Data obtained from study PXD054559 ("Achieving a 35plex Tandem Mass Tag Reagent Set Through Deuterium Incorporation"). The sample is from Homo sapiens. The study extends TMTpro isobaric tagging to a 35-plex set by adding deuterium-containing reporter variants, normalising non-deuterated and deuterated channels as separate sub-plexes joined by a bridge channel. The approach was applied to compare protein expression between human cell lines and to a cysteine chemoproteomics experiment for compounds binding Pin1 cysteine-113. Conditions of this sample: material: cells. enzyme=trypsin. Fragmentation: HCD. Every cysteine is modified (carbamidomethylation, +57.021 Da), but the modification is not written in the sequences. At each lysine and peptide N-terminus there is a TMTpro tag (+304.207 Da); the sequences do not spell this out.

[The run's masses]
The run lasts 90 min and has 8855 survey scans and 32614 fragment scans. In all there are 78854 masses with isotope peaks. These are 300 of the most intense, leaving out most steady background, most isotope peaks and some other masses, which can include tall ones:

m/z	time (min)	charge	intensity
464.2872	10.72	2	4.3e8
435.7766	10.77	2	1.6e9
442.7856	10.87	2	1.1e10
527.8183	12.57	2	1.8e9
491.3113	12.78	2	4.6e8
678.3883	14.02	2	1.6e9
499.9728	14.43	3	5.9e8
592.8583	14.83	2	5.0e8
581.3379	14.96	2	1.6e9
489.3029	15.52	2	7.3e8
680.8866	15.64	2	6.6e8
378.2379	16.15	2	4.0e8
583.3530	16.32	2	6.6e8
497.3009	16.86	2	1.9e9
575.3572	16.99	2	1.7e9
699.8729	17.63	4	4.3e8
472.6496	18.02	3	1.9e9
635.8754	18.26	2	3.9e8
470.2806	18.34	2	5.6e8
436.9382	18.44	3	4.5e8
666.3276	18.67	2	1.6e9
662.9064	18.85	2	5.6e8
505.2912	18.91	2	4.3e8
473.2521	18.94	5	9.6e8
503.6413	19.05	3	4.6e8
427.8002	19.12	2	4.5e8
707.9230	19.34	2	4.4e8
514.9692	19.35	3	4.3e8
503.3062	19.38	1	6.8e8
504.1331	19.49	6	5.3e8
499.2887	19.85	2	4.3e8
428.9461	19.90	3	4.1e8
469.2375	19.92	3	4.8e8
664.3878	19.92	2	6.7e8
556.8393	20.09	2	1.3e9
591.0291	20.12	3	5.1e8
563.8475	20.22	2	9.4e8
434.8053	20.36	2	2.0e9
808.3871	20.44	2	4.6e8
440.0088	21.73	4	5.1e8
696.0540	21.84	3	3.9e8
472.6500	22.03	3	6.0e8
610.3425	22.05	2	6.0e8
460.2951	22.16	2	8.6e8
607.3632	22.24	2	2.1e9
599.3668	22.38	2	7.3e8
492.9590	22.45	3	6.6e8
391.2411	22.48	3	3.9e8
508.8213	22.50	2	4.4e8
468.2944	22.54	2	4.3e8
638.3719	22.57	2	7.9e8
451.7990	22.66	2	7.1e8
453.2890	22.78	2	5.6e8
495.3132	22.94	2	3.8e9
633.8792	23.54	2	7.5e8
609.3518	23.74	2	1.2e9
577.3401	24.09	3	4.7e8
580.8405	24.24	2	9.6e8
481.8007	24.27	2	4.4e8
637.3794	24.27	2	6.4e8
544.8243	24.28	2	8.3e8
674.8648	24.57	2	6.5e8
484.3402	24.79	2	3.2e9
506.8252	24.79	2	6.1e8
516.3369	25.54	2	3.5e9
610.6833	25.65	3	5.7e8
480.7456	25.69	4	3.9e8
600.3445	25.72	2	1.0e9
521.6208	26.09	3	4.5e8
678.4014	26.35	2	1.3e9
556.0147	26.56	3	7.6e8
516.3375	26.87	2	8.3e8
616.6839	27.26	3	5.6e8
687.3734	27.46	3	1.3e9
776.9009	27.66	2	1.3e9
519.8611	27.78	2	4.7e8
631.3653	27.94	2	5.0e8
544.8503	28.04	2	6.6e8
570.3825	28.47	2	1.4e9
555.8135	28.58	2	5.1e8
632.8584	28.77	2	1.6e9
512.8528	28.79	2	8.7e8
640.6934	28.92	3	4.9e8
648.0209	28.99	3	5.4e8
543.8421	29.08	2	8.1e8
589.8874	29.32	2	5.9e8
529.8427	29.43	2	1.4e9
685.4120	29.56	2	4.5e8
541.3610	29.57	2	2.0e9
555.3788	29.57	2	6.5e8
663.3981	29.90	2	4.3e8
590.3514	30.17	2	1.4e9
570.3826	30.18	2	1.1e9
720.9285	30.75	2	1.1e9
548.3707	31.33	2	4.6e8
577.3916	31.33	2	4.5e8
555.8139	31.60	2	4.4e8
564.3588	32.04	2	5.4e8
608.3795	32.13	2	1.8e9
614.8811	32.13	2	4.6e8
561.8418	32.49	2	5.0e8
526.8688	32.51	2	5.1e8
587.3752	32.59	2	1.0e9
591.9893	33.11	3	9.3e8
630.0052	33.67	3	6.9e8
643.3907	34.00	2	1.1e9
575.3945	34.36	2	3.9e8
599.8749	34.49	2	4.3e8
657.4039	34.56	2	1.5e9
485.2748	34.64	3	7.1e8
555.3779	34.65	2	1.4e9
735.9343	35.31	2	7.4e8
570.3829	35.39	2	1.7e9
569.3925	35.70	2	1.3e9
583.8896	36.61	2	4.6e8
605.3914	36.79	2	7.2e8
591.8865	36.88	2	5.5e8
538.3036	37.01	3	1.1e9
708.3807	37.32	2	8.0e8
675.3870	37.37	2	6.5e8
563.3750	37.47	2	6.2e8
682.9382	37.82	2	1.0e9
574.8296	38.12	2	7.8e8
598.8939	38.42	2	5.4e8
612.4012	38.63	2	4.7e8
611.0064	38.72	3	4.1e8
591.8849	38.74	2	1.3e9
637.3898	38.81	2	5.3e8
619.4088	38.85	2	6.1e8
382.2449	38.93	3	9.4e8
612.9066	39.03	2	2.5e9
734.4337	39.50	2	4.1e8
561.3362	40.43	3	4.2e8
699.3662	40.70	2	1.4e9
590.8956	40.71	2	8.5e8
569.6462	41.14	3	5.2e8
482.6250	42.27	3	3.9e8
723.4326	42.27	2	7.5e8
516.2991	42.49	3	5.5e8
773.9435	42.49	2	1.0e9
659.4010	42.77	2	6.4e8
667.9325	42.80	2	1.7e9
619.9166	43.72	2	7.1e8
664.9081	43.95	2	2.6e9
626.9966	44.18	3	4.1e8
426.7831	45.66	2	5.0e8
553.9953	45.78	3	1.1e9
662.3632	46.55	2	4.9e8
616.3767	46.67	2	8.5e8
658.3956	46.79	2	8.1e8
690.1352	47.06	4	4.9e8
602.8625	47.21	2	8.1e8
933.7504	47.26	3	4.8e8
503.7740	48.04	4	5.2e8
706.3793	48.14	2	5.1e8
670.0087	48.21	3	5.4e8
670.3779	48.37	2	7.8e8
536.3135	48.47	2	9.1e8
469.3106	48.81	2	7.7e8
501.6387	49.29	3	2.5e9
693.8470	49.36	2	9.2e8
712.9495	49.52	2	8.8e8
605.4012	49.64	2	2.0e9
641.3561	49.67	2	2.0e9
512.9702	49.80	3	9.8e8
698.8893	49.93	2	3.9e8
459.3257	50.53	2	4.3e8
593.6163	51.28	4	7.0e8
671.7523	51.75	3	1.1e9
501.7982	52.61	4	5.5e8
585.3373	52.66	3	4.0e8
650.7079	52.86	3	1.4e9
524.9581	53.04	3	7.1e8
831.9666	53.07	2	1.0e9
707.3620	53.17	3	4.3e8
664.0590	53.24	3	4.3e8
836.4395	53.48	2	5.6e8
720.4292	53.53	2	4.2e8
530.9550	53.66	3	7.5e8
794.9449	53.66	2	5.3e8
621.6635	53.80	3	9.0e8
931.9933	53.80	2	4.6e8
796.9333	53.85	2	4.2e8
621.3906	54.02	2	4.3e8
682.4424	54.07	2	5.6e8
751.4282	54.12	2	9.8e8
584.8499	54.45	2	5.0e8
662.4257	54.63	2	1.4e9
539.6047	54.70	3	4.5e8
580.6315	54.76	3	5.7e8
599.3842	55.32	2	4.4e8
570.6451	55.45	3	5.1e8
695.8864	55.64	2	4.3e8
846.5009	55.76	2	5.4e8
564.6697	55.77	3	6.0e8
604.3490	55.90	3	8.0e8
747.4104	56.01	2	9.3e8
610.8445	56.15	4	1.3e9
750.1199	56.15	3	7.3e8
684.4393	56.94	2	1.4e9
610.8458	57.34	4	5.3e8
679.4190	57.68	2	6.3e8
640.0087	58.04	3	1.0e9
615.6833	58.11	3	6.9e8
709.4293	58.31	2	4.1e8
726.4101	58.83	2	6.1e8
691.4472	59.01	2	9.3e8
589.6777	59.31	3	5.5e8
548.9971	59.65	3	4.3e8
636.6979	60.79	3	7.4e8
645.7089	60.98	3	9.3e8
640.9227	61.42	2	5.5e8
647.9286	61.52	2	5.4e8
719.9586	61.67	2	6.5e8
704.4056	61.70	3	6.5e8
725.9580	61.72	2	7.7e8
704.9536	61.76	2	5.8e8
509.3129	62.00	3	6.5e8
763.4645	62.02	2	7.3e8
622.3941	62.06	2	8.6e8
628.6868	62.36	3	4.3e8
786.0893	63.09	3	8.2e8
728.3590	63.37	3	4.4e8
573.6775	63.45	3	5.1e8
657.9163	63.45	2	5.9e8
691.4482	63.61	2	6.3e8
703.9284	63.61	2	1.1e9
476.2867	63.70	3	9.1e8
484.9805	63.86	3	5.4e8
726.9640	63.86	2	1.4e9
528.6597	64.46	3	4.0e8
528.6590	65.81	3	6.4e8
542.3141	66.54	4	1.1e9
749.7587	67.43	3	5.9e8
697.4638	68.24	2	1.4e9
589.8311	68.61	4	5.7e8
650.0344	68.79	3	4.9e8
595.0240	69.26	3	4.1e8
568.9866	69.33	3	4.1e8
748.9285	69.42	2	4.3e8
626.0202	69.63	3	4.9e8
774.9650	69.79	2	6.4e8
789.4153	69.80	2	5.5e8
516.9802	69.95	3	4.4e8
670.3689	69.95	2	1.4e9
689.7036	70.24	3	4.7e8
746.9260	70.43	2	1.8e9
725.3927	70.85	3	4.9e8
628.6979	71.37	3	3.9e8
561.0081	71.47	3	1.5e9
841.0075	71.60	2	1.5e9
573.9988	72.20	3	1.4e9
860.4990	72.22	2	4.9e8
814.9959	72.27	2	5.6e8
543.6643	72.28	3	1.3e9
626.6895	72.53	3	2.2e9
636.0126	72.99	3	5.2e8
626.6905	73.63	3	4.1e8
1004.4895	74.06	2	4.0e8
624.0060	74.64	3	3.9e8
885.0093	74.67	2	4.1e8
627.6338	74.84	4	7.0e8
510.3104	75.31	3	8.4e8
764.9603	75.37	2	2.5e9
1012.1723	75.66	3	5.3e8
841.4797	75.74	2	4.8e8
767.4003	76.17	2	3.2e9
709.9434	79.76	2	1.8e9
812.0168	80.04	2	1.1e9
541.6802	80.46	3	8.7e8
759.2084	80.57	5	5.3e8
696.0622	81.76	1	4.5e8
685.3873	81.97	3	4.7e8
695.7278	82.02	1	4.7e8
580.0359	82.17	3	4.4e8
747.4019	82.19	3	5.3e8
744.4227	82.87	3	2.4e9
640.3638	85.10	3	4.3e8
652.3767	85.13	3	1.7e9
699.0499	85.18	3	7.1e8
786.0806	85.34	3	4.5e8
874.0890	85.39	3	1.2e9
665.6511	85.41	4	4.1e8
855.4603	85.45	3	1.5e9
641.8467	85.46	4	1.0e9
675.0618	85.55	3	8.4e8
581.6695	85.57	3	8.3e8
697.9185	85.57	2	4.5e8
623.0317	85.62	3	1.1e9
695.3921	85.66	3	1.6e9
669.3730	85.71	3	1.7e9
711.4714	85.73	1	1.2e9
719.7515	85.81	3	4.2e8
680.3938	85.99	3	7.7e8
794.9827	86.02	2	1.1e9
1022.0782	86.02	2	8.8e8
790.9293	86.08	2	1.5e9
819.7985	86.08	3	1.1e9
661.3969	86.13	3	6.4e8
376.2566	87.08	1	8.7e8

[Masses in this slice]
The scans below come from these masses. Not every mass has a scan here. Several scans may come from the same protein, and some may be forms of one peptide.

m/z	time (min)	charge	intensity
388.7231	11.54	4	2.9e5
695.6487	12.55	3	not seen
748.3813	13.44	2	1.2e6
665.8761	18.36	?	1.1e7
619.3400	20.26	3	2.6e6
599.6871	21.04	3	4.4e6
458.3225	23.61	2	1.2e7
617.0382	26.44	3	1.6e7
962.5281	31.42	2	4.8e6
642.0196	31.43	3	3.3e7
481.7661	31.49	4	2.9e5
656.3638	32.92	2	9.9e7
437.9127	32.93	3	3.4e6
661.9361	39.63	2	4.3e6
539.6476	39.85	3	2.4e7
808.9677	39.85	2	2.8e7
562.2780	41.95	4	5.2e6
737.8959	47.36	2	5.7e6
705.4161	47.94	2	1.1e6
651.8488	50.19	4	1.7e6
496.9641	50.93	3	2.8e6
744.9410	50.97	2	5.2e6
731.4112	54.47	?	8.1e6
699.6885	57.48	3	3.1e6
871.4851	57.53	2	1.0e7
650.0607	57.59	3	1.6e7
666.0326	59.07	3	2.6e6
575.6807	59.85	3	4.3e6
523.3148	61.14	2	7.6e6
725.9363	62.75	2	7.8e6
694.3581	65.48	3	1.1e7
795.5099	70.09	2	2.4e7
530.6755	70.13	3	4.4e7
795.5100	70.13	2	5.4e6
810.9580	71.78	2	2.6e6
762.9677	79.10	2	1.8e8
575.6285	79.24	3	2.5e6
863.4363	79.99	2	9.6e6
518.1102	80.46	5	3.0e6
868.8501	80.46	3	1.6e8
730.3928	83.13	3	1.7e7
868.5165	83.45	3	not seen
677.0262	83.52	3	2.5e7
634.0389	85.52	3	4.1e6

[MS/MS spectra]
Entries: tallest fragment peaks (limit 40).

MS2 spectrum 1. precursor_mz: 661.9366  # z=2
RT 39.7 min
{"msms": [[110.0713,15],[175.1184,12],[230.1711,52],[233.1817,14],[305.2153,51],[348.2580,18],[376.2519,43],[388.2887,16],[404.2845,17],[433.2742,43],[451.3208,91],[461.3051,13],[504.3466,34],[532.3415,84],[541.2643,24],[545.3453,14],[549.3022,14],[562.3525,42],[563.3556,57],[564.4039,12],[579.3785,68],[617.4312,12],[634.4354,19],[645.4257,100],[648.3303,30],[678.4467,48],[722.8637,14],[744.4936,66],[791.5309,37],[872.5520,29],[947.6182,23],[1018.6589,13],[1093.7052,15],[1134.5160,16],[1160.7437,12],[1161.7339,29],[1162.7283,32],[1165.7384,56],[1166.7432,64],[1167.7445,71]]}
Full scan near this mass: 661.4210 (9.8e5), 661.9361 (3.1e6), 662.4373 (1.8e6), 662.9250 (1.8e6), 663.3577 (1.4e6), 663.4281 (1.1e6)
Peptide: AGVLVQK
Match confidence: very high
Ions assigned: cleaved tag 305.2153, a1 348.2580, b1 376.2519, b2 433.2742, y1 451.3208, a3 504.3466, b3 532.3415, y2-NH3 562.3525, y2 579.3785, a4 617.4312, b4 645.4257, y3 678.4467, b5 744.4936, y4 791.5309, b6 872.5520, y6 947.6182

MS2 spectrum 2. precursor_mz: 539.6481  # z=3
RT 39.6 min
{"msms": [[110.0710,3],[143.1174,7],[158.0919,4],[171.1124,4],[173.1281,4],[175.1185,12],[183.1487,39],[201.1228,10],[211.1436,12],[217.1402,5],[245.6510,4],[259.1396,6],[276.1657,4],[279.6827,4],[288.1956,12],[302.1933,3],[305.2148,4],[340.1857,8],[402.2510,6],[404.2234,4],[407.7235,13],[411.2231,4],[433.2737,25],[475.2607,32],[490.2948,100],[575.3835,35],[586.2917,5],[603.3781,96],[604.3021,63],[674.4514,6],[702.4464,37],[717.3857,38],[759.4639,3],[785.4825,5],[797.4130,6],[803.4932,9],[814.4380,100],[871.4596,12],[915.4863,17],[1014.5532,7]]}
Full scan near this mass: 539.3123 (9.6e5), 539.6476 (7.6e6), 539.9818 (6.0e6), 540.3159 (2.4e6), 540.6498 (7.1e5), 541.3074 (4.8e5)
Peptide: QGIVTPIEAQTR
Match confidence: very high
Ions assigned: internal-GI-CO 143.1174, y1-NH3 158.0919, internal-GI 171.1124, internal-VT-CO 173.1281, y1 175.1185, internal-PI-CO 183.1487, internal-VT 201.1228, internal-PI 211.1436, y2-NH3 259.1396, y2 276.1657, cleaved tag 305.2148, internal-PIE 340.1857, y3 404.2234, y7++ 407.7235, internal-PIEA 411.2231, b1 433.2737, y4 475.2607, b2 490.2948, a3 575.3835, y5-H2O 586.2917, b3 603.3781, y5 604.3021, a4 674.4514, b4 702.4464, y6 717.3857, b5-H2O 785.4825, y7-NH3 797.4130, b5 803.4932, y7 814.4380, y8 915.4863, y9 1014.5532

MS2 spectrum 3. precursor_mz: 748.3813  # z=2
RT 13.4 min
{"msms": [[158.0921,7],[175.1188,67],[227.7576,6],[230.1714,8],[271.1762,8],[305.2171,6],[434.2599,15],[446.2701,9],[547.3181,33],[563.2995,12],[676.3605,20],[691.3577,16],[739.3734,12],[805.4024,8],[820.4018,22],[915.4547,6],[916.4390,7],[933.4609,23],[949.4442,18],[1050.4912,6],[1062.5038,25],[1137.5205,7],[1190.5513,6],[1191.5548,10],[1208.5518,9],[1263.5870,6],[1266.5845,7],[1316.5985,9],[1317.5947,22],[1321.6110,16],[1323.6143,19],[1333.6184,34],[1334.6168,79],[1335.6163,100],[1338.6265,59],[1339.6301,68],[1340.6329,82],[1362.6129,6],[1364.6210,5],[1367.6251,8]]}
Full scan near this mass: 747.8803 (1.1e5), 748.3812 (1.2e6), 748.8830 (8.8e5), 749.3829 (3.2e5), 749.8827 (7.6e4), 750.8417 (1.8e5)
Peptide: EEQEETSAIR
Match confidence: very high
Ions assigned: y1-NH3 158.0921, y1 175.1188, y2-NH3 271.1762, b1 434.2599, y4 446.2701, y5 547.3181, b2 563.2995, y6 676.3605, b3 691.3577, parent-H2O++ 739.3734, y7 805.4024, b4 820.4018, y8-H2O 915.4547, y8-NH3 916.4390, y8 933.4609, b5 949.4442, b6 1050.4912, y9 1062.5038, b7 1137.5205, b8-H2O 1190.5513, b8 1208.5518

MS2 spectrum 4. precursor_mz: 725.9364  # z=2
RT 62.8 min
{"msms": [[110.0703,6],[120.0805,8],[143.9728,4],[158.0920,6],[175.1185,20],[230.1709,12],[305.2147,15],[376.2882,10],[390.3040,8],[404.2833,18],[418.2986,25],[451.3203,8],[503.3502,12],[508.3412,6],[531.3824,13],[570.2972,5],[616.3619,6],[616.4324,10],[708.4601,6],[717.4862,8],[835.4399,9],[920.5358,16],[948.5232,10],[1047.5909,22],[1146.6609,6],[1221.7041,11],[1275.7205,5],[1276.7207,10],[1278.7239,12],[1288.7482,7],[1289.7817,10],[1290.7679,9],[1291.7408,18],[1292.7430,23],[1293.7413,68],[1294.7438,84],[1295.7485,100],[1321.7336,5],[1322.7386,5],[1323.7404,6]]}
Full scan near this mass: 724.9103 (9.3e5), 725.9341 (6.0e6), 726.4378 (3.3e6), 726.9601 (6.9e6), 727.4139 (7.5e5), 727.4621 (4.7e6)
Peptide: VVITFNQGLR
Match confidence: very high
Ions assigned: Imm-F 120.0805, y1-NH3 158.0920, y1 175.1185, cleaved tag 305.2147, a1 376.2882, b1 404.2833, b2 503.3502, y5-NH3 570.2972, b3 616.4324, b4 717.4862, y7 835.4399, y8 948.5232, y9 1047.5909

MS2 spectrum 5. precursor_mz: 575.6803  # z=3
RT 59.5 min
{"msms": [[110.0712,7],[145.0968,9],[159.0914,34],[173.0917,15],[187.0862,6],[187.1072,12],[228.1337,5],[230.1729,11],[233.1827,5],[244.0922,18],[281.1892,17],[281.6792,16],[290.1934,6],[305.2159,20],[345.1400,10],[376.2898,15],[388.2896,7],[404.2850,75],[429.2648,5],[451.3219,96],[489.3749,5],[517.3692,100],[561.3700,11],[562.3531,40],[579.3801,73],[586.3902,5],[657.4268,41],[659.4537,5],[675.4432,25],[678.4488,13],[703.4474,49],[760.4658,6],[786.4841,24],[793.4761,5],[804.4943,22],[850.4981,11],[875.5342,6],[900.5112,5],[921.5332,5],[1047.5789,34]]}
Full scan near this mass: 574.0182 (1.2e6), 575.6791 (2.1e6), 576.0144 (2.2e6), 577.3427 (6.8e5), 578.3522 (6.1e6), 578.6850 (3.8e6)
Peptide: VIWTAGDVQK
Match confidence: very high
Ions assigned: internal-TA-CO 145.0968, Imm-W 159.0914, internal-TA 173.0917, internal-VQ 228.1337, internal-AGD 244.0922, y2-NH3++ 281.6792, y2++ 290.1934, cleaved tag 305.2159, internal-TAGD 345.1400, a1 376.2898, b1 404.2850, y1 451.3219, a2 489.3749, b2 517.3692, y2-H2O 561.3700, y2-NH3 562.3531, y2 579.3801, y3 678.4488, b3 703.4474, b4-H2O 786.4841, y4 793.4761, b4 804.4943, y5 850.4981, b5 875.5342, y6 921.5332, b7 1047.5789

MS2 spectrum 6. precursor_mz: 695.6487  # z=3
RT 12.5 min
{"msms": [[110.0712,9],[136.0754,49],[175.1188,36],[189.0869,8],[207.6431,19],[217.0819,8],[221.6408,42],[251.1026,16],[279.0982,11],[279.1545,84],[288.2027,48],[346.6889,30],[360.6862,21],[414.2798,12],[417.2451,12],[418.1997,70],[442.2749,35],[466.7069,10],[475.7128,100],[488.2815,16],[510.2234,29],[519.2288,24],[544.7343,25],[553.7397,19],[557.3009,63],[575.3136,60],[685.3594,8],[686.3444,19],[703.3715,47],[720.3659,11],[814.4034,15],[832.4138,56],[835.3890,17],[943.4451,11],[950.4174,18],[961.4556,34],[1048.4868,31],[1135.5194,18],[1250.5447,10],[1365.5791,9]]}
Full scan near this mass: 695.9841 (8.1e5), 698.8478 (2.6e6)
Peptide: HDYDDSSEEQSAEIR
Match confidence: very high
Ions assigned: Imm-H 110.0712, Imm-Y 136.0754, y1 175.1188, internal-SE-CO 189.0869, internal-SE 217.0819, b1++ 221.6408, internal-DY-CO 251.1026, internal-DY 279.0982, b2++ 279.1545, y2 288.2027, b3++ 360.6862, a1 414.2798, y3 417.2451, b4++ 418.1997, b1 442.2749, b5-H2O++ 466.7069, b5++ 475.7128, y4 488.2815, b6-H2O++ 510.2234, b6++ 519.2288, b7-H2O++ 553.7397, b2 557.3009, y5 575.3136, y6-H2O 685.3594, y6-NH3 686.3444, y6 703.3715, b3 720.3659, y7-H2O 814.4034, y7 832.4138, b4 835.3890, y8-H2O 943.4451, b5 950.4174, y8 961.4556, y9 1048.4868, y10 1135.5194, y11 1250.5447, y12 1365.5791

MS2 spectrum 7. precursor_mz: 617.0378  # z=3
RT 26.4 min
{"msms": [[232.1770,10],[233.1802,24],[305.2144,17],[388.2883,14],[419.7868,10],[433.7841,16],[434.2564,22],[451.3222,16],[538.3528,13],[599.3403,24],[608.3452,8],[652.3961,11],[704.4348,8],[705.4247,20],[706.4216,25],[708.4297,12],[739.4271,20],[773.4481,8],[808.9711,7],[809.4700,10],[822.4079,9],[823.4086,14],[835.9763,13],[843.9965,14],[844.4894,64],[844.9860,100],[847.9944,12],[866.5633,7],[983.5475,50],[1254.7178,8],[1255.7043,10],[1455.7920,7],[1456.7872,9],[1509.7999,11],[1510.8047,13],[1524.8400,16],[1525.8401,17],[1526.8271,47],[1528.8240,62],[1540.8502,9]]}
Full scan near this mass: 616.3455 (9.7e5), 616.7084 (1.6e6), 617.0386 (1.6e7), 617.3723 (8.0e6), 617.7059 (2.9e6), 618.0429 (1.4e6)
Peptide: EKPFSNSK
Match confidence: very high
Ions assigned: cleaved tag 305.2144, b2++ 433.7841, b1 434.2564, y1 451.3222, y2 538.3528, y3 652.3961, y7++ 708.4297, y4 739.4271, b2 866.5633, y6 983.5475

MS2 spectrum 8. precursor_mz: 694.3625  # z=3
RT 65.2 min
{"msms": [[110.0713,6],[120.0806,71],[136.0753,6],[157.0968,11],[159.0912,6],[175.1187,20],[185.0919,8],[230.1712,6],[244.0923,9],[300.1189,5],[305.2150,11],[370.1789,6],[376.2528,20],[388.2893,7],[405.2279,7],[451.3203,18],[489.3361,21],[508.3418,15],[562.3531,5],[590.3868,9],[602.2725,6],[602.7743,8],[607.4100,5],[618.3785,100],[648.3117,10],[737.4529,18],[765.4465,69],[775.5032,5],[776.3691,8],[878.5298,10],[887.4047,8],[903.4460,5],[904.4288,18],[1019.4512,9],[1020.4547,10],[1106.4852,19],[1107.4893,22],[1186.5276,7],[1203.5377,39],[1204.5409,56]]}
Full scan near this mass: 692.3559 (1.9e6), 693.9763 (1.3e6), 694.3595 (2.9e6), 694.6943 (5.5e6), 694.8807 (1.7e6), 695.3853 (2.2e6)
Peptide: ALEFIPSDQQNEMVR
Match confidence: very high
Ions assigned: Imm-F 120.0806, internal-PS-CO 157.0968, y1 175.1187, internal-PS 185.0919, internal-DQ 244.0923, internal-PSD 300.1189, cleaved tag 305.2150, b1 376.2528, y3 405.2279, b2 489.3361, a3 590.3868, y10++ 602.2725, y10++ isotope 602.7743, b3 618.3785, y5 648.3117, a4 737.4529, b4 765.4465, y6 776.3691, b5 878.5298, y7-NH3 887.4047, y7 904.4288, y8 1019.4512, y8 isotope 1020.4547, y9 1106.4852, y9 isotope 1107.4893, y10-NH3 1186.5276, y10 1203.5377, y10 isotope 1204.5409

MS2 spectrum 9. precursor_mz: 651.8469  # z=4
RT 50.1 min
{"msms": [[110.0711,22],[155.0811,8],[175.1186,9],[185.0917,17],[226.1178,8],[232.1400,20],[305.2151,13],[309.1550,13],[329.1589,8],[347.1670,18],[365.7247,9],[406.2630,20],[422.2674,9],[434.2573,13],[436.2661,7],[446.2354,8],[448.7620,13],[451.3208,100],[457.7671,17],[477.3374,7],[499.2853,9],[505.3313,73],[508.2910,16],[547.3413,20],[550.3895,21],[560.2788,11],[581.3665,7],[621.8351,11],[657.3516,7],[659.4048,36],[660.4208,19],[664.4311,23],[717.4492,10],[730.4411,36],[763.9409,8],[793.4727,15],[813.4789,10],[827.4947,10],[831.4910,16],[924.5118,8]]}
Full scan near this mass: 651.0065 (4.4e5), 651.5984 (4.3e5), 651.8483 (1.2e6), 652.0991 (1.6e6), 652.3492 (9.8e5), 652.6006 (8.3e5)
Peptide: TVPGATTTSSAATETMENVK
Match confidence: very high
Ions assigned: internal-PG 155.0811, internal-PGA 226.1178, cleaved tag 305.2151, b1 406.2630, y1 451.3208, a2 477.3374, b2 505.3313, y2 550.3895, b4 659.4048, y3 664.4311, b5 730.4411, y4 793.4727, b6-H2O 813.4789, b6 831.4910, y5 924.5118

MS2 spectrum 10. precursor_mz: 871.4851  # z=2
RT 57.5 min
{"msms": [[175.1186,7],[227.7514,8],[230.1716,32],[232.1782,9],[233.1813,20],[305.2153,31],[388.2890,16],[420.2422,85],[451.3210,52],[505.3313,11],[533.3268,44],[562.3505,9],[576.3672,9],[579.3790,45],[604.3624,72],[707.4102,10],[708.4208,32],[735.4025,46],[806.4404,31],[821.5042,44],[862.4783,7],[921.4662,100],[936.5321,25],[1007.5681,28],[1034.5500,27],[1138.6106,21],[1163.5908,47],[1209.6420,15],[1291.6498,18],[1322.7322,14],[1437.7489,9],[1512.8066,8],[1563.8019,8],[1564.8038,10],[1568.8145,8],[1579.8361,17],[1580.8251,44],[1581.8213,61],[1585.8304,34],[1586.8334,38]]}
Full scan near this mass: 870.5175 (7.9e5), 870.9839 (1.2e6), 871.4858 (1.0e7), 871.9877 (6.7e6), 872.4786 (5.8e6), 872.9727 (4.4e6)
Peptide: DLAMADLEQK
Match confidence: very high
Ions assigned: cleaved tag 305.2153, b1 420.2422, y1 451.3210, a2 505.3313, b2 533.3268, y2-NH3 562.3505, a3 576.3672, y2 579.3790, b3 604.3624, a4 707.4102, y3 708.4208, b4 735.4025, b5 806.4404, y4 821.5042, parent-H2O++ 862.4783, b6 921.4662, y5 936.5321, y6 1007.5681, b7 1034.5500, y7 1138.6106, b8 1163.5908, y8 1209.6420, b9 1291.6498, y9 1322.7322

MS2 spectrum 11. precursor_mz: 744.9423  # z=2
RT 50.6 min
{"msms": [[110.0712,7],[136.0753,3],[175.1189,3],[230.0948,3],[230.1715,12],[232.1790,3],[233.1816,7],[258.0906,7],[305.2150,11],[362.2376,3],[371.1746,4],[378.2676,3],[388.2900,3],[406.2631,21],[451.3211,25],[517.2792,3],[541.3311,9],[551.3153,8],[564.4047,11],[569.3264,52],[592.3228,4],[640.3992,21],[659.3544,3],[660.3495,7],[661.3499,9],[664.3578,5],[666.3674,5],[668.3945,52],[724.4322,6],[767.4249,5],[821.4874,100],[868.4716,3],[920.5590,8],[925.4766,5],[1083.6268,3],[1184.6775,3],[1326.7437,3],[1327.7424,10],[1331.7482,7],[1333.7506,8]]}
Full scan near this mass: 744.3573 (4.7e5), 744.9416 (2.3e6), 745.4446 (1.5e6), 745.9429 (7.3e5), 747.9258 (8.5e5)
Peptide: TYVPCLK
Match confidence: very high
Ions assigned: Imm-Y 136.0753, internal-PC-CO 230.0948, internal-PC 258.0906, cleaved tag 305.2150, internal-PCL 371.1746, a1 378.2676, b1 406.2631, y1 451.3211, a2 541.3311, b2-H2O 551.3153, y2 564.4047, b2 569.3264, a3 640.3992, b3 668.3945, y3 724.4322, y4 821.4874, y5 920.5590, b5 925.4766, y6 1083.6268

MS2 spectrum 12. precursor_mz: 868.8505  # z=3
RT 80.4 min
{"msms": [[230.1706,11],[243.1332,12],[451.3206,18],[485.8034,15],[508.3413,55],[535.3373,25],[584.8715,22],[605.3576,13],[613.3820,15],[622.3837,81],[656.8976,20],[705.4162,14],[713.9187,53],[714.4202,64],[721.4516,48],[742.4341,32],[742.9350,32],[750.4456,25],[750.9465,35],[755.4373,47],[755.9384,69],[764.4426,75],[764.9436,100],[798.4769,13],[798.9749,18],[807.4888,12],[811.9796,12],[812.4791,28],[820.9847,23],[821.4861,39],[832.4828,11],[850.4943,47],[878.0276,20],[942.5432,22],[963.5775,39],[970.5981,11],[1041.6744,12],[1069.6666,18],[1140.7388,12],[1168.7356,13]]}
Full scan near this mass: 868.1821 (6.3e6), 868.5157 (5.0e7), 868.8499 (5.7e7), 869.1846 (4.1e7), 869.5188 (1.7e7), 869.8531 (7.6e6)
Peptide: DRLPLAVVGSNTIIEVNGK via the M+1 peak
Match confidence: moderate
Could also be: DRLPLAVVGSN(deam)TIIEVNGK - very low
Ions assigned (top candidate): internal-IE 243.1332, y1 451.3206, b6++ 485.8034, y2 508.3413, b7++ 535.3373, b8++ 584.8715, y3-NH3 605.3576, b9++ 613.3820, y3 622.3837, b10++ 656.8976, b11++ 713.9187, b11++ isotope 714.4202, y4 721.4516, b12-H2O++ 755.4373, b12-H2O++ isotope 755.9384, b12++ 764.4426, b12++ isotope 764.9436, b13-H2O++ 811.9796, b13-NH3++ 812.4791, b13++ 820.9847, b13++ isotope 821.4861, y5-H2O 832.4828, y5 850.4943, y6 963.5775, b6 970.5981, a7 1041.6744, b7 1069.6666, a8 1140.7388, b8 1168.7356

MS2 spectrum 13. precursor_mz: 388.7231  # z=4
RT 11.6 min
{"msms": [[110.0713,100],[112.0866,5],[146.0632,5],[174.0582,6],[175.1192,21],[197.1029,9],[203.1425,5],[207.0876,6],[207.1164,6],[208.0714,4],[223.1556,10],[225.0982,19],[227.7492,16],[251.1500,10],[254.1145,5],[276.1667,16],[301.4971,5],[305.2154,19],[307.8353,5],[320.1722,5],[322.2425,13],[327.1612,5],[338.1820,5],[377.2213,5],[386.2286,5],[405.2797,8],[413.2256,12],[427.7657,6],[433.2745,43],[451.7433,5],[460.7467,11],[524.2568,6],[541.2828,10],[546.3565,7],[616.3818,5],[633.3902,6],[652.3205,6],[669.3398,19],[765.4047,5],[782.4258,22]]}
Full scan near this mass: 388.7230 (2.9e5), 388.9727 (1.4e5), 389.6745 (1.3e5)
Peptide: QLSHLQQHTR
Match confidence: very high
Ions assigned: Imm-H 110.0713, Imm-R-NH3 112.0866, y1 175.1192, internal-SH-CO 197.1029, internal-SH-H2O 207.0876, y3++ 207.1164, internal-HL-CO 223.1556, internal-SH 225.0982, internal-HL 251.1500, y2 276.1667, cleaved tag 305.2154, internal-LSH-H2O 320.1722, internal-LSH 338.1820, a1 405.2797, y3 413.2256, b1 433.2745, y4-NH3 524.2568, y4 541.2828, b2 546.3565, b3 633.3902, y5-NH3 652.3205, y5 669.3398, y6-NH3 765.4047, y6 782.4258

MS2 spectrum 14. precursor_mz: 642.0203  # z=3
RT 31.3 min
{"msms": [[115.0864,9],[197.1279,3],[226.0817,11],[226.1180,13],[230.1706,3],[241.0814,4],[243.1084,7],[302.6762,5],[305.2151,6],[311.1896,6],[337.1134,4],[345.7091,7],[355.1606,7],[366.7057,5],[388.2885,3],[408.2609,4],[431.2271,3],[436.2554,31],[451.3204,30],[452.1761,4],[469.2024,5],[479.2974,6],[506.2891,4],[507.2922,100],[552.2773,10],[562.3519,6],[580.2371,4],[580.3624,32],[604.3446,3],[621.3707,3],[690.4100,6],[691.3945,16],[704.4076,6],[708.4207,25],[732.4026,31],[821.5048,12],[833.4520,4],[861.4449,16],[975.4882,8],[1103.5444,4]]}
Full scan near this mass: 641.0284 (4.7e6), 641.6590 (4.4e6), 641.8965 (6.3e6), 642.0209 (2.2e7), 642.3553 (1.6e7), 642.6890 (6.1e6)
Peptide: MAPQENQLQEK
Match confidence: very high
Ions assigned: internal-PQ 226.1180, internal-NQ 243.1084, cleaved tag 305.2151, y3-H2O++ 345.7091, internal-PQE 355.1606, a1 408.2609, b1 436.2554, y1 451.3204, internal-PQEN 469.2024, a2 479.2974, b2 507.2922, y2-H2O 562.3519, y2 580.3624, b3 604.3446, y3-H2O 690.4100, y3-NH3 691.3945, a4 704.4076, y3 708.4207, b4 732.4026, y4 821.5048, a5 833.4520, b5 861.4449, b6 975.4882, b7 1103.5444

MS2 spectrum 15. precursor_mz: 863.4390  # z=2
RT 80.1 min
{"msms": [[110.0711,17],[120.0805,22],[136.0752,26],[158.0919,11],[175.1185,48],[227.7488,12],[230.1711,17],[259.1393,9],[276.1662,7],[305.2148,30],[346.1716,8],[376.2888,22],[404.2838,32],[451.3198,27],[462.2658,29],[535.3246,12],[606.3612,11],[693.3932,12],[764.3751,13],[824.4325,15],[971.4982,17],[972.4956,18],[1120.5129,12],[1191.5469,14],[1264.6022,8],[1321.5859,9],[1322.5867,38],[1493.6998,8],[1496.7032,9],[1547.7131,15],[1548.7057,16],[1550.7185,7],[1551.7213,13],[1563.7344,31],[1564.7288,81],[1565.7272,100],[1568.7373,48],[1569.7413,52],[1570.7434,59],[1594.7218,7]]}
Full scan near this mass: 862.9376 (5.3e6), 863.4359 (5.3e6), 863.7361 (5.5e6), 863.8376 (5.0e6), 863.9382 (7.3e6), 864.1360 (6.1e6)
Peptide: VMASMFYEVSTR via the M+1 peak
Match confidence: very high
Ions assigned: Imm-F 120.0805, Imm-Y 136.0752, y1-NH3 158.0919, y1 175.1185, y2-NH3 259.1393, y2 276.1662, cleaved tag 305.2148, y3-NH3 346.1716, a1 376.2888, b1 404.2838, y4 462.2658, b2 535.3246, b3 606.3612, b4 693.3932, b5 824.4325, b6 971.4982, b6 isotope 972.4956, y11 1321.5859, y11 isotope 1322.5867

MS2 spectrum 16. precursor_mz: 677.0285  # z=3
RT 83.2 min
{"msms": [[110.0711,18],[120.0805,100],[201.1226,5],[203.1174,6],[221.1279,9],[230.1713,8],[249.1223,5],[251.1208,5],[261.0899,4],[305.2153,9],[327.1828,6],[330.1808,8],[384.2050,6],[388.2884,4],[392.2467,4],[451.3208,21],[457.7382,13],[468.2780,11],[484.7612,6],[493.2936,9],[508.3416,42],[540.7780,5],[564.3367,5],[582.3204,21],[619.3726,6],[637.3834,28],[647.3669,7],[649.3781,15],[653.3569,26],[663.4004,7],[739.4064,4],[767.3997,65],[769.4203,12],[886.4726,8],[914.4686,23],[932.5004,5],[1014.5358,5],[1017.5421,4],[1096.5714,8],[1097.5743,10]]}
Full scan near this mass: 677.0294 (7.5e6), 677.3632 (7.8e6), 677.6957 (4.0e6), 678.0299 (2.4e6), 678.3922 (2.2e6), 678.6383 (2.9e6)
Peptide: YNANFVTFMEGK
Match confidence: very high
Ions assigned: Imm-F 120.0805, internal-VT 201.1226, internal-TF-CO 221.1279, internal-TF 249.1223, internal-ME 261.0899, cleaved tag 305.2153, y1 451.3208, b1 468.2780, y2 508.3416, b2 582.3204, y3-H2O 619.3726, y3 637.3834, b3 653.3569, a4 739.4064, b4 767.3997, a5 886.4726, b5 914.4686, b7-H2O 1096.5714, b7-H2O isotope 1097.5743

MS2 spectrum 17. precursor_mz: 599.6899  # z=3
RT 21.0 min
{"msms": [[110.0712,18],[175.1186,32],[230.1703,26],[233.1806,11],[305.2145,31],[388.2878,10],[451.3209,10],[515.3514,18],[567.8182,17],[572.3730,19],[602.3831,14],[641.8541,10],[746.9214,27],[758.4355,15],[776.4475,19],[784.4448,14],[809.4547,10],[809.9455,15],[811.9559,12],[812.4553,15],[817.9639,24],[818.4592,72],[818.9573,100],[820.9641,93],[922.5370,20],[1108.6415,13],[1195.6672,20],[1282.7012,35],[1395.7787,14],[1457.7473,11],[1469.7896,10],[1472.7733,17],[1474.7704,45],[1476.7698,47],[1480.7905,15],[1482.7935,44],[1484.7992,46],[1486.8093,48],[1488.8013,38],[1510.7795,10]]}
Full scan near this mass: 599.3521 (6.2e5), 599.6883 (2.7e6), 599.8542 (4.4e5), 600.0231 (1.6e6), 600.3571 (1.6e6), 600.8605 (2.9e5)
Peptide: PLSSSVSNNKR
Match confidence: very high
Ions assigned: y1 175.1186, cleaved tag 305.2145, b2 515.3514, b3 602.3831, y9++ 641.8541, b5-H2O 758.4355, b5 776.4475, y5 922.5370, y7 1108.6415, y8 1195.6672, y9 1282.7012, y10 1395.7787

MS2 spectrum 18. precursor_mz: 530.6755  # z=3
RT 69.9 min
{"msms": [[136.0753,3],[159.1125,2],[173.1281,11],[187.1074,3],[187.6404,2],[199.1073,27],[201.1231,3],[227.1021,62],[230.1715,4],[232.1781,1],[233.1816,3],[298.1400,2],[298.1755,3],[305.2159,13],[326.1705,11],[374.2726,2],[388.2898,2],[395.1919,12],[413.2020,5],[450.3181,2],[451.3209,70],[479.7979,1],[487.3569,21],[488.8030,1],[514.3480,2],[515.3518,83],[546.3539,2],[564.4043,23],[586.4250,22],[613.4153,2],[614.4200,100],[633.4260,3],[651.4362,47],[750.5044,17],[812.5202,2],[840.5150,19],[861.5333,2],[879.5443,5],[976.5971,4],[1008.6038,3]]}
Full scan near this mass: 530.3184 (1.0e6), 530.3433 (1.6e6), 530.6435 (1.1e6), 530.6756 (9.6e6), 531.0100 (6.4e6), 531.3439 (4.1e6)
Peptide: PLVPEVSIK
Match confidence: very high
Ions assigned: internal-VS-CO 159.1125, internal-SI-CO 173.1281, internal-VS 187.1074, internal-PE-CO 199.1073, internal-SI 201.1231, internal-PE 227.1021, cleaved tag 305.2159, internal-VPE 326.1705, a1 374.2726, internal-PEVS 413.2020, y1 451.3209, y6-H2O++ 479.7979, a2 487.3569, y6++ 488.8030, b2 515.3518, y2 564.4043, a3 586.4250, b3 614.4200, y3-H2O 633.4260, y3 651.4362, y4 750.5044, a5 812.5202, b5 840.5150, y5-H2O 861.5333, y5 879.5443, y6 976.5971, b7-H2O 1008.6038

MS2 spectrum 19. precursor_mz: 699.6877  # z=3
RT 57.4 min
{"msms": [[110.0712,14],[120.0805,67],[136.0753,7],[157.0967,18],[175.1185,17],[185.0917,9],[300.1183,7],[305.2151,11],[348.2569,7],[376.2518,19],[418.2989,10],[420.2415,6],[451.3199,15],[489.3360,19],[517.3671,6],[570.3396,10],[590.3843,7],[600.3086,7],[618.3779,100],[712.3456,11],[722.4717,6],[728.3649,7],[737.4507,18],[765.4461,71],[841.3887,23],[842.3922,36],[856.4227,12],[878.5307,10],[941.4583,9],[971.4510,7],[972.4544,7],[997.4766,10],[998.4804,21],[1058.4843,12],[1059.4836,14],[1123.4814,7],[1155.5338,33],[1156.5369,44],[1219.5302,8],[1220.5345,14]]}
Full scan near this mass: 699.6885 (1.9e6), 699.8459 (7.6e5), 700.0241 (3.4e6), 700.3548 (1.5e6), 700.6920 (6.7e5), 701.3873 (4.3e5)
Compared with scan 8, the neutral mass is about 15.98 Da heavier. Recurring here: scan 8's b1, b2, b3, b4, b5 and y1. Shifted by that mass: scan 8's y10 to 1219.5302.
Peptide: ALEFIPSDQQNEM(ox)VR
Match confidence: high
Ions assigned: Imm-F 120.0805, internal-PS-CO 157.0967, y1 175.1185, internal-PS 185.0917, internal-PSD 300.1183, cleaved tag 305.2151, a1 348.2569, b1 376.2518, b2 489.3360, a3 590.3843, y5-CH4SO 600.3086, b3 618.3779, y6-CH4SO 728.3649, a4 737.4507, b4 765.4461, y7-CH4SO 856.4227, b5 878.5307, y8-CH4SO 971.4510, y8-CH4SO isotope 972.4544, y9-CH4SO 1058.4843, y9-CH4SO isotope 1059.4836, y10-CH4SO 1155.5338, y10-CH4SO isotope 1156.5369, y10 1219.5302

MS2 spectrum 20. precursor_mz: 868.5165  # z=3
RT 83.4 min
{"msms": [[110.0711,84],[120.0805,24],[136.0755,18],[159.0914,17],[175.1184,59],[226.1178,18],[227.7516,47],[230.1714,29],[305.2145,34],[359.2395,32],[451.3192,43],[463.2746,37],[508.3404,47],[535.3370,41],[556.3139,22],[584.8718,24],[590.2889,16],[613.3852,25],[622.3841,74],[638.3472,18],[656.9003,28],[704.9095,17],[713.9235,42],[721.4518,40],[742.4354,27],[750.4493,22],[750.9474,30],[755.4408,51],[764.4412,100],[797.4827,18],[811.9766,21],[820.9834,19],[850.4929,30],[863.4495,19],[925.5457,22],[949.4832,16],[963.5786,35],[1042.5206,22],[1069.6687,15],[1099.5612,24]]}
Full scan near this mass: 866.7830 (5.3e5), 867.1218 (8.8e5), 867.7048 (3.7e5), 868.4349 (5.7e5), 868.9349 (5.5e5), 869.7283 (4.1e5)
Peptide: DRLPLAVVGSNTIIEVNGK
Match confidence: very high
Ions assigned: cleaved tag 305.2145, y1 451.3192, y2 508.3404, b7++ 535.3370, b8++ 584.8718, b9++ 613.3852, y3 622.3841, b10++ 656.9003, b11-H2O++ 704.9095, b11++ 713.9235, y4 721.4518, b12-H2O++ 755.4408, b12++ 764.4412, b13-H2O++ 811.9766, b13++ 820.9834, y5 850.4929, y6 963.5786, b7 1069.6687

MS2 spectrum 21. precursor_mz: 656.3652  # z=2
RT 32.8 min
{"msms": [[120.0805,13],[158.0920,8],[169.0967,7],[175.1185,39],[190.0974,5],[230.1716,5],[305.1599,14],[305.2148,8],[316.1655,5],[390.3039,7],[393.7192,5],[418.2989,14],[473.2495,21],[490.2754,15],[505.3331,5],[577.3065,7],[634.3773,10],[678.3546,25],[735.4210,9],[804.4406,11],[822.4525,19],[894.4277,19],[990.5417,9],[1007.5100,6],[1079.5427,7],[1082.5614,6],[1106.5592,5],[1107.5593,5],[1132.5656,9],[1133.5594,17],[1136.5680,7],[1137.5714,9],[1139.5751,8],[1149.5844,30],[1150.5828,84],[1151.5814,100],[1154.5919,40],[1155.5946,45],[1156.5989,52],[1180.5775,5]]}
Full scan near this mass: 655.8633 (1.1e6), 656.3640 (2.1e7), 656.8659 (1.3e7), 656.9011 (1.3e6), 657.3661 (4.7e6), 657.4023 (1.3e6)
Peptide: LSETSPAFR
Match confidence: very high
Ions assigned: Imm-F 120.0805, y1-NH3 158.0920, y1 175.1185, y2-NH3 305.1599, cleaved tag 305.2148, internal-PAF 316.1655, a1 390.3039, b1 418.2989, y4-NH3 473.2495, y4 490.2754, b2 505.3331, y5 577.3065, b3 634.3773, y6 678.3546, b4 735.4210, b5-H2O 804.4406, b5 822.4525, y8 894.4277, b7 990.5417

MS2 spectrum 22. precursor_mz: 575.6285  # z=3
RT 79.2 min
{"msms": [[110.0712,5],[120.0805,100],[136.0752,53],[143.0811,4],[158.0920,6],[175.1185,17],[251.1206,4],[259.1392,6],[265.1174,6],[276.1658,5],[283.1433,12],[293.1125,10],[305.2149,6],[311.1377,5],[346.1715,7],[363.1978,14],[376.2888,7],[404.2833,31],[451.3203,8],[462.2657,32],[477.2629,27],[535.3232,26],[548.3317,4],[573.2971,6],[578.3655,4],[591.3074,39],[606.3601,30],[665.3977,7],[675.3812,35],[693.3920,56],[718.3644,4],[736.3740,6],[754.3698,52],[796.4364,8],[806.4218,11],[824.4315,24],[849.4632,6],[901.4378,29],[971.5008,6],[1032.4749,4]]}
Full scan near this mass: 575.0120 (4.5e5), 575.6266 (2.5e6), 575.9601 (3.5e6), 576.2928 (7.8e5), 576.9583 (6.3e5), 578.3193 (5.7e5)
Peptide: VMASMFYEVSTR
Match confidence: very high
Ions assigned: Imm-F 120.0805, Imm-Y 136.0752, y1-NH3 158.0920, y1 175.1185, y2-NH3 259.1392, internal-YE-CO 265.1174, y2 276.1658, internal-FY-CO 283.1433, internal-YE 293.1125, cleaved tag 305.2149, internal-FY 311.1377, y3-NH3 346.1715, y3 363.1978, a1 376.2888, b1 404.2833, y4 462.2657, b2 535.3232, y5-H2O 573.2971, a3 578.3655, y5 591.3074, b3 606.3601, a4 665.3977, b4-H2O 675.3812, b4 693.3920, y6 754.3698, a5 796.4364, b5-H2O 806.4218, b5 824.4315, y7 901.4378, b6 971.5008, y8 1032.4749

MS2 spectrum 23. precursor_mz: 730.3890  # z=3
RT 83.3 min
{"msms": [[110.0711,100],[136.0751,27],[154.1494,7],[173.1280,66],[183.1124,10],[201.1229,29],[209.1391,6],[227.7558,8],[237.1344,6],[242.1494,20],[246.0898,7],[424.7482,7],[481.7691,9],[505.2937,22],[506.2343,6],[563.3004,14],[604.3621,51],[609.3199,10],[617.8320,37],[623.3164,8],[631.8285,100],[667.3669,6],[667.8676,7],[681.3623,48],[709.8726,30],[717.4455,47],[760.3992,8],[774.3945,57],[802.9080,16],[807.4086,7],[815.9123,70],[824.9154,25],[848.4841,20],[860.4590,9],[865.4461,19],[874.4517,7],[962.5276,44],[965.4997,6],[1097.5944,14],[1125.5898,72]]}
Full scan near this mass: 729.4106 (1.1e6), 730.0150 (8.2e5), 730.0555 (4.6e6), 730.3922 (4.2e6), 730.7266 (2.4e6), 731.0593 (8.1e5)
Peptide: unknown

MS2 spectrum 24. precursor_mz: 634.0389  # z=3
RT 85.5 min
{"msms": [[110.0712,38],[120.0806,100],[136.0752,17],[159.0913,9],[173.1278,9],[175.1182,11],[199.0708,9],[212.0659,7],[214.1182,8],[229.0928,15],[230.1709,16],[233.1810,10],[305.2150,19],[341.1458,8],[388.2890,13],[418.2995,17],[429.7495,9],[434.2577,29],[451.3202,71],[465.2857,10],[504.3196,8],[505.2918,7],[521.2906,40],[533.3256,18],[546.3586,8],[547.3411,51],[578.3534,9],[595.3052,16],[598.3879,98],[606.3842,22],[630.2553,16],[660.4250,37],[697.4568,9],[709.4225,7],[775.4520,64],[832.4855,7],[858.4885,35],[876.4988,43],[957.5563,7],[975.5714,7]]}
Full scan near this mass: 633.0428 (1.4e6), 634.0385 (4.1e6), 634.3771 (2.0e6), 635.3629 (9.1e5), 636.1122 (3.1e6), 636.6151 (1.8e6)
Peptide: ELLDTVNNVFK
Match confidence: very high
Ions assigned: Imm-F 120.0806, internal-VN 214.1182, internal-NN 229.0928, cleaved tag 305.2150, b1 434.2577, y1 451.3202, b2 547.3411, y2 598.3879, b3 660.4250, y3 697.4568, b4 775.4520, b5-H2O 858.4885, b5 876.4988, b6-H2O 957.5563, b6 975.5714

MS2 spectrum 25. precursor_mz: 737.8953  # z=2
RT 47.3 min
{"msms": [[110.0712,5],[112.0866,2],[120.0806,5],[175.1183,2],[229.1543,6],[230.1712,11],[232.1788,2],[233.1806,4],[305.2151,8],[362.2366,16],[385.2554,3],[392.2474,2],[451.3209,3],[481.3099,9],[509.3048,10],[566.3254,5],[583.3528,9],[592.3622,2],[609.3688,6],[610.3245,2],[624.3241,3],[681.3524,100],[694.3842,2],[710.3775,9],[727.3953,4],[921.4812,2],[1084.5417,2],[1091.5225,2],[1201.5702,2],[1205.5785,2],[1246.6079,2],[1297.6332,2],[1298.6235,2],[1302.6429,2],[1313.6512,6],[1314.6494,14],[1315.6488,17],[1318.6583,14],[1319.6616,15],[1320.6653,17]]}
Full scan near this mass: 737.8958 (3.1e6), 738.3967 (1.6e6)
Peptide: SYTAFSERPL
Match confidence: high
Ions assigned: Imm-R-NH3 112.0866, Imm-F 120.0806, y2 229.1543, cleaved tag 305.2151, y3 385.2554, b1 392.2474, b4 727.3953

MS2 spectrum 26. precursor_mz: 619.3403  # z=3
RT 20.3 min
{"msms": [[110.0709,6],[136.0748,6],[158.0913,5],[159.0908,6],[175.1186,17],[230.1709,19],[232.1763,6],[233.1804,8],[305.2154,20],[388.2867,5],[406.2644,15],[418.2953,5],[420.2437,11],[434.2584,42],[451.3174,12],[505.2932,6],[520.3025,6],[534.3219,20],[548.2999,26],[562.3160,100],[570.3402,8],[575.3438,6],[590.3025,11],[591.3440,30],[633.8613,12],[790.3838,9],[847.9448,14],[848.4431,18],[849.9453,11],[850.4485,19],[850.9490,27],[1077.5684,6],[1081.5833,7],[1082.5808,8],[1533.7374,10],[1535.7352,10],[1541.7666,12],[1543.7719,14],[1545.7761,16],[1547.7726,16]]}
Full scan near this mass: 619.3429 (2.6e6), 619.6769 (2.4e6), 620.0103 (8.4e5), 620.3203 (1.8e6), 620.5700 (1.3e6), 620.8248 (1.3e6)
Peptide: AKEEAEWQTR
Match confidence: high
Ions assigned: y1-NH3 158.0913, Imm-W 159.0908, y1 175.1186, cleaved tag 305.2154, y4 590.3025, b6++ 633.8613, y6 790.3838

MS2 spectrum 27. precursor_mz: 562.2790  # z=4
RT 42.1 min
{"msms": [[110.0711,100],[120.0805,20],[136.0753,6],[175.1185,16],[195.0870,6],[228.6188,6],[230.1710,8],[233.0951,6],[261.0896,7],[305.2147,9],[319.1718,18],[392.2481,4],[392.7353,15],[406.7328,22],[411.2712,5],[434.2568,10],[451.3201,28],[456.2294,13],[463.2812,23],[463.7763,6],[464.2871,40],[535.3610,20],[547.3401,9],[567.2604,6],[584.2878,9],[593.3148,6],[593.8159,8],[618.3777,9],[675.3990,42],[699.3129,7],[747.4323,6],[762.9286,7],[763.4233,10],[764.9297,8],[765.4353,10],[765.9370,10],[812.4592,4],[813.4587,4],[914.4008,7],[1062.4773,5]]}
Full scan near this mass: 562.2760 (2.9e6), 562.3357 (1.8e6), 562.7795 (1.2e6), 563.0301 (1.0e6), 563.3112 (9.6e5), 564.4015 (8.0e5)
Peptide: EIAGHIMEFSQDQHGSR
Match confidence: very high
Ions assigned: Imm-H 110.0711, Imm-F 120.0805, y1 175.1185, internal-GH 195.0870, y4++ 228.6188, internal-ME-CO 233.0951, internal-ME 261.0896, cleaved tag 305.2147, y3 319.1718, b5++ 406.7328, b1 434.2568, y4 456.2294, b2 547.3401, y15+++ 567.2604, y5 584.2878, b8++ 593.3148, b8++ isotope 593.8159, b3 618.3777, b4 675.3990, y6 699.3129, b5 812.4592, b5 isotope 813.4587, y8 914.4008

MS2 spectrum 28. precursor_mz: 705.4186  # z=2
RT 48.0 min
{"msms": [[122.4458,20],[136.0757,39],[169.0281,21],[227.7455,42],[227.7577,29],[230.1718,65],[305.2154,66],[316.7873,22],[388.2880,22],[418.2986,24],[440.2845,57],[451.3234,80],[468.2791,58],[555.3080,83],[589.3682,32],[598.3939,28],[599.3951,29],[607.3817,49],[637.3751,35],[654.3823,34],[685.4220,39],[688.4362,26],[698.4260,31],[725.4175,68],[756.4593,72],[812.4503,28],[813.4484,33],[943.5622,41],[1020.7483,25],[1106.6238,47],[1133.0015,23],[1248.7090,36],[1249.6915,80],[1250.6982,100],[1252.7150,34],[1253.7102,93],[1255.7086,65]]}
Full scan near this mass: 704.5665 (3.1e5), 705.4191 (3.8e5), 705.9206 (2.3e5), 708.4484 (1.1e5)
Peptide: YSVASFK
Match confidence: very high
Ions assigned: Imm-Y 136.0757, cleaved tag 305.2154, a1 440.2845, y1 451.3234, b1 468.2791, b2 555.3080, y2 598.3939, b3 654.3823, y3 685.4220, b4 725.4175, y4 756.4593, b5 812.4503

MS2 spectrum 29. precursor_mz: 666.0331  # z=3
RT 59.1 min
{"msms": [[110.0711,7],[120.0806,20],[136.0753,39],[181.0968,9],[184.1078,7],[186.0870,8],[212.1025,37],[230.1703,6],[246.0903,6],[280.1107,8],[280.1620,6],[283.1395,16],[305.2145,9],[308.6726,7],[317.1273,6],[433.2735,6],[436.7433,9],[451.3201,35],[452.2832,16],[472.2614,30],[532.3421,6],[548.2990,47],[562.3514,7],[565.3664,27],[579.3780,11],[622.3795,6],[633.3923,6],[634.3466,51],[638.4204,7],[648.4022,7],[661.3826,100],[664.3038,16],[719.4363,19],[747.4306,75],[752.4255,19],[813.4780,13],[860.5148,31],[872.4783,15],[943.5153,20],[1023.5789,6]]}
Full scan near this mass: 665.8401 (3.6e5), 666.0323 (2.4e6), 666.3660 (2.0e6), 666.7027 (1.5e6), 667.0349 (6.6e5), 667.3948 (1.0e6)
Peptide: GQSGIIYCFSQK
Match confidence: very high
Ions assigned: Imm-F 120.0806, Imm-Y 136.0753, cleaved tag 305.2145, y1 451.3201, y2-NH3 562.3514, y2 579.3780, b4 634.3466, y3-H2O 648.4022, a5 719.4363, b5 747.4306, y4 813.4780, b6 860.5148, b7 1023.5789

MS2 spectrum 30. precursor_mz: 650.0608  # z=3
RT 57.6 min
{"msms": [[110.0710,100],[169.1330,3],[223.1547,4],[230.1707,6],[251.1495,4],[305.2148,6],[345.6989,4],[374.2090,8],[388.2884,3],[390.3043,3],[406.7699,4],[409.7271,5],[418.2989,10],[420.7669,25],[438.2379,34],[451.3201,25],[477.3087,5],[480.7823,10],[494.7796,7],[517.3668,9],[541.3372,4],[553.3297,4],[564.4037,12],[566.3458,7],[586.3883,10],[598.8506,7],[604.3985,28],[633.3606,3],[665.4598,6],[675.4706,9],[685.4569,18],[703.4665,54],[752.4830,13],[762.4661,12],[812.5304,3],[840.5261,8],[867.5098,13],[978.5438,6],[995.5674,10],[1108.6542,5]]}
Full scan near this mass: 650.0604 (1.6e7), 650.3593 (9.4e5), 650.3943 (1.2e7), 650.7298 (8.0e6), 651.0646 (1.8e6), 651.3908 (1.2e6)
Peptide: IVSVHLQDSTLK
Match confidence: very high
Ions assigned: Imm-H 110.0710, internal-HL-CO 223.1547, internal-HL 251.1495, cleaved tag 305.2148, a1 390.3043, b1 418.2989, b5++ 420.7669, y1 451.3201, b6++ 477.3087, b2 517.3668, b7++ 541.3372, y2 564.4037, b3-H2O 586.3883, b8++ 598.8506, b3 604.3985, b9-H2O++ 633.3606, a4 675.4706, b4-H2O 685.4569, b4 703.4665, y4 752.4830, a5 812.5304, b5 840.5261, y5 867.5098, y6-NH3 978.5438, y6 995.5674, y7 1108.6542

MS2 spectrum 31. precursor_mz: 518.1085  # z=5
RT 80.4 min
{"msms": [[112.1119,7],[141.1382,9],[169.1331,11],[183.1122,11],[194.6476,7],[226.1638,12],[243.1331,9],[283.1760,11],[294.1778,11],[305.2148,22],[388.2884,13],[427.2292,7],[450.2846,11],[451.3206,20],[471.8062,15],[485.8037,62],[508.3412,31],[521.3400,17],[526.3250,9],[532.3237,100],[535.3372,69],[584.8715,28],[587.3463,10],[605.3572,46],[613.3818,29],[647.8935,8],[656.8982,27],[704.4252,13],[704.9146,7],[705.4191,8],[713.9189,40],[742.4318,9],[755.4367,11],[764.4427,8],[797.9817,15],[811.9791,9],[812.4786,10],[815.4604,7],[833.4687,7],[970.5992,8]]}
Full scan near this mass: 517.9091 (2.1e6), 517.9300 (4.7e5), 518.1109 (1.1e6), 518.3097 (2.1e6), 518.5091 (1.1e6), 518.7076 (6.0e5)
Compared with scan 20, the neutral mass is about 17.02 Da lighter. Shared peaks include that scan's b7++, b8++, b9++, b10++, b11++, b12++, y1 and y2. Moved by the same mass: that scan's y3 to 605.3572, y4 to 704.4252, y5 to 833.4687.
Peptide: DRLPLAVVGSNTIIEVN(-nh3)GK
Match confidence: moderate
Ions assigned: y1++ 226.1638, internal-IE 243.1331, cleaved tag 305.2148, b5++ 450.2846, y1 451.3206, b6++ 485.8037, y2 508.3412, b7++ 535.3372, b8++ 584.8715, y3-H2O 587.3463, y3 605.3572, b9++ 613.3818, b10-H2O++ 647.8935, b10++ 656.8982, y4 704.4252, b11-H2O++ 704.9146, b11-H2O++ isotope 705.4191, b11++ 713.9189, b12-H2O++ 755.4367, b12++ 764.4427, b13-H2O++ 811.9791, b13-NH3++ 812.4786, y5-H2O 815.4604, y5 833.4687, b6 970.5992

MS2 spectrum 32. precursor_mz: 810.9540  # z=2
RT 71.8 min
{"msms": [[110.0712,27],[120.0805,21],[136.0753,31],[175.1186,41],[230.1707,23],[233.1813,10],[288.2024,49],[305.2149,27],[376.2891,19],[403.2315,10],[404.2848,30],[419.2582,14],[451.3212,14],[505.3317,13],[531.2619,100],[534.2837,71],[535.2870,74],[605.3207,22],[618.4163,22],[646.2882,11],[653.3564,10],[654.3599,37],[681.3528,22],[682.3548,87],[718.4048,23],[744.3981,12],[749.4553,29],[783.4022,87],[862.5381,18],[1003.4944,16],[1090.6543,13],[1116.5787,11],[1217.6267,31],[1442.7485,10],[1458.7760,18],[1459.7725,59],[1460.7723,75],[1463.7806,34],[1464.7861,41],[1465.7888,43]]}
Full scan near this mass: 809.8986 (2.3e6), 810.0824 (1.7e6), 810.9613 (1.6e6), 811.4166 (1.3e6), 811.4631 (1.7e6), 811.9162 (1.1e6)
Peptide: VTLMLLDQNNR
Match confidence: very high
Ions assigned: y1 175.1186, cleaved tag 305.2149, a1 376.2891, b1 404.2848, b2 505.3317, y4 531.2619, b3 618.4163, y5 646.2882, b4 749.4553, b5 862.5381, y8 1003.4944, b7 1090.6543, y9 1116.5787, y10 1217.6267

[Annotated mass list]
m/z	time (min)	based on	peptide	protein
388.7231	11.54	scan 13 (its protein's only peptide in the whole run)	QLSHLQQHTR	ZNF384 (or a close relative) (rests on one peptide)
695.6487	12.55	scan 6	HDYDDSSEEQSAEIR	a variant or close relative of RBM10
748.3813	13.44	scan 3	EEQEETSAIR	SEC24D
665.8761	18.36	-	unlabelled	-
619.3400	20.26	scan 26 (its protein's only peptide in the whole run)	AKEEAEWQTR	OSBPL2 (rests on one peptide)
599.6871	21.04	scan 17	PLSSSVSNNKR	YTHDC1
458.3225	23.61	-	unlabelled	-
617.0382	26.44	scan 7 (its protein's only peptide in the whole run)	EKPFSNSK	SP100 (rests on one peptide)
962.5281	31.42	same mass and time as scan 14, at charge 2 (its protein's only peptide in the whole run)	MAPQENQLQEK	XRCC4 (rests on one peptide)
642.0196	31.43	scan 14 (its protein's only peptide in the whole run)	MAPQENQLQEK	XRCC4 (rests on one peptide)
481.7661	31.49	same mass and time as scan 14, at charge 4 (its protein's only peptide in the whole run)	MAPQENQLQEK	XRCC4 (rests on one peptide)
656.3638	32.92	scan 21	LSETSPAFR	TRMT1
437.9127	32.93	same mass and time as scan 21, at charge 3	LSETSPAFR	TRMT1
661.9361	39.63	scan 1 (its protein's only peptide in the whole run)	AGVLVQK	RAD54L2 (rests on one peptide)
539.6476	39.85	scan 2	QGIVTPIEAQTR	RBM10
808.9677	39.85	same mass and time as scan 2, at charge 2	QGIVTPIEAQTR	RBM10
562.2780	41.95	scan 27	EIAGHIMEFSQDQHGSR	PUM1
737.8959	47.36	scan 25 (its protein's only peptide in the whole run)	SYTAFSERPL	FBXO9 (rests on one peptide)
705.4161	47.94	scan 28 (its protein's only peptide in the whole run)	YSVASFK	MYORG (rests on one peptide)
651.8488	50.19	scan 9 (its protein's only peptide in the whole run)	TVPGATTTSSAATETMENVK	TAF4 (rests on one peptide)
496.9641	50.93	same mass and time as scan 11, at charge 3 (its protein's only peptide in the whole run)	TYVPCLK	MRPL24 (rests on one peptide)
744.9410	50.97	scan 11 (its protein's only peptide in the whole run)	TYVPCLK	MRPL24 (rests on one peptide)
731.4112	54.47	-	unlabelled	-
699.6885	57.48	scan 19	ALEFIPSDQQNEM(ox)VR	PUM1
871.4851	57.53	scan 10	DLAMADLEQK	TRAF2
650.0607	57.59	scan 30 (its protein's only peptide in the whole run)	IVSVHLQDSTLK	HLCS (rests on one peptide)
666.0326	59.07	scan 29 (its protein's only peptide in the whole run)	GQSGIIYCFSQK	RECQL (rests on one peptide)
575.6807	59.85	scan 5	VIWTAGDVQK	RABGGTA
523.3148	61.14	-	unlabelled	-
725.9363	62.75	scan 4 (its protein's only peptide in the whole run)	VVITFNQGLR	ACSS1 (rests on one peptide)
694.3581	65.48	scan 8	ALEFIPSDQQNEMVR	PUM1
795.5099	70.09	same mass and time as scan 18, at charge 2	PLVPEVSIK	CAD
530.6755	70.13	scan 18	PLVPEVSIK	CAD
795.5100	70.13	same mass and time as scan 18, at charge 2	PLVPEVSIK	CAD
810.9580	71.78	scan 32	VTLMLLDQNNR	TRAF2
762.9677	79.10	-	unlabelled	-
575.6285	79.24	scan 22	VMASMFYEVSTR	CAD
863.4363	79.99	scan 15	VMASMFYEVSTR via the M+1 peak	CAD
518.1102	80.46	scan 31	DRLPLAVVGSNTIIEVN(-nh3)GK (uncertain)	SEPTIN7, if the peptide is right
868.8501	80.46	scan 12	DRLPLAVVGSNTIIEVNGK via the M+1 peak (uncertain)	SEPTIN7
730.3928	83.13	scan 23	unlabelled	-
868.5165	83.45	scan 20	DRLPLAVVGSNTIIEVNGK	SEPTIN7
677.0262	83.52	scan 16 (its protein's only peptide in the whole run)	YNANFVTFMEGK	KDM2A (rests on one peptide)
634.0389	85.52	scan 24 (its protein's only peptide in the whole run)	ELLDTVNNVFK	PDCD10 (rests on one peptide)

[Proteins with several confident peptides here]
- Scans 2 and 6: 2 peptides of RNA-binding protein 10 (RBM10, P98175) or of its close relatives.
- Scans 8, 19 and 27: 2 peptides of Pumilio homolog 1 (PUM1, Q14671). These scans cover residues 848-864 and 941-955 of its 1186 residues.
- Scans 10 and 32: 2 peptides of TNF receptor-associated factor 2 (TRAF2, Q12933). These scans cover residues 332-341 and 430-440 of its 501 residues.
- Scans 15, 18 and 22: 2 peptides of Multifunctional protein CAD (CAD, P27708). These scans cover residues 157-165 and 1964-1975 of its 2225 residues.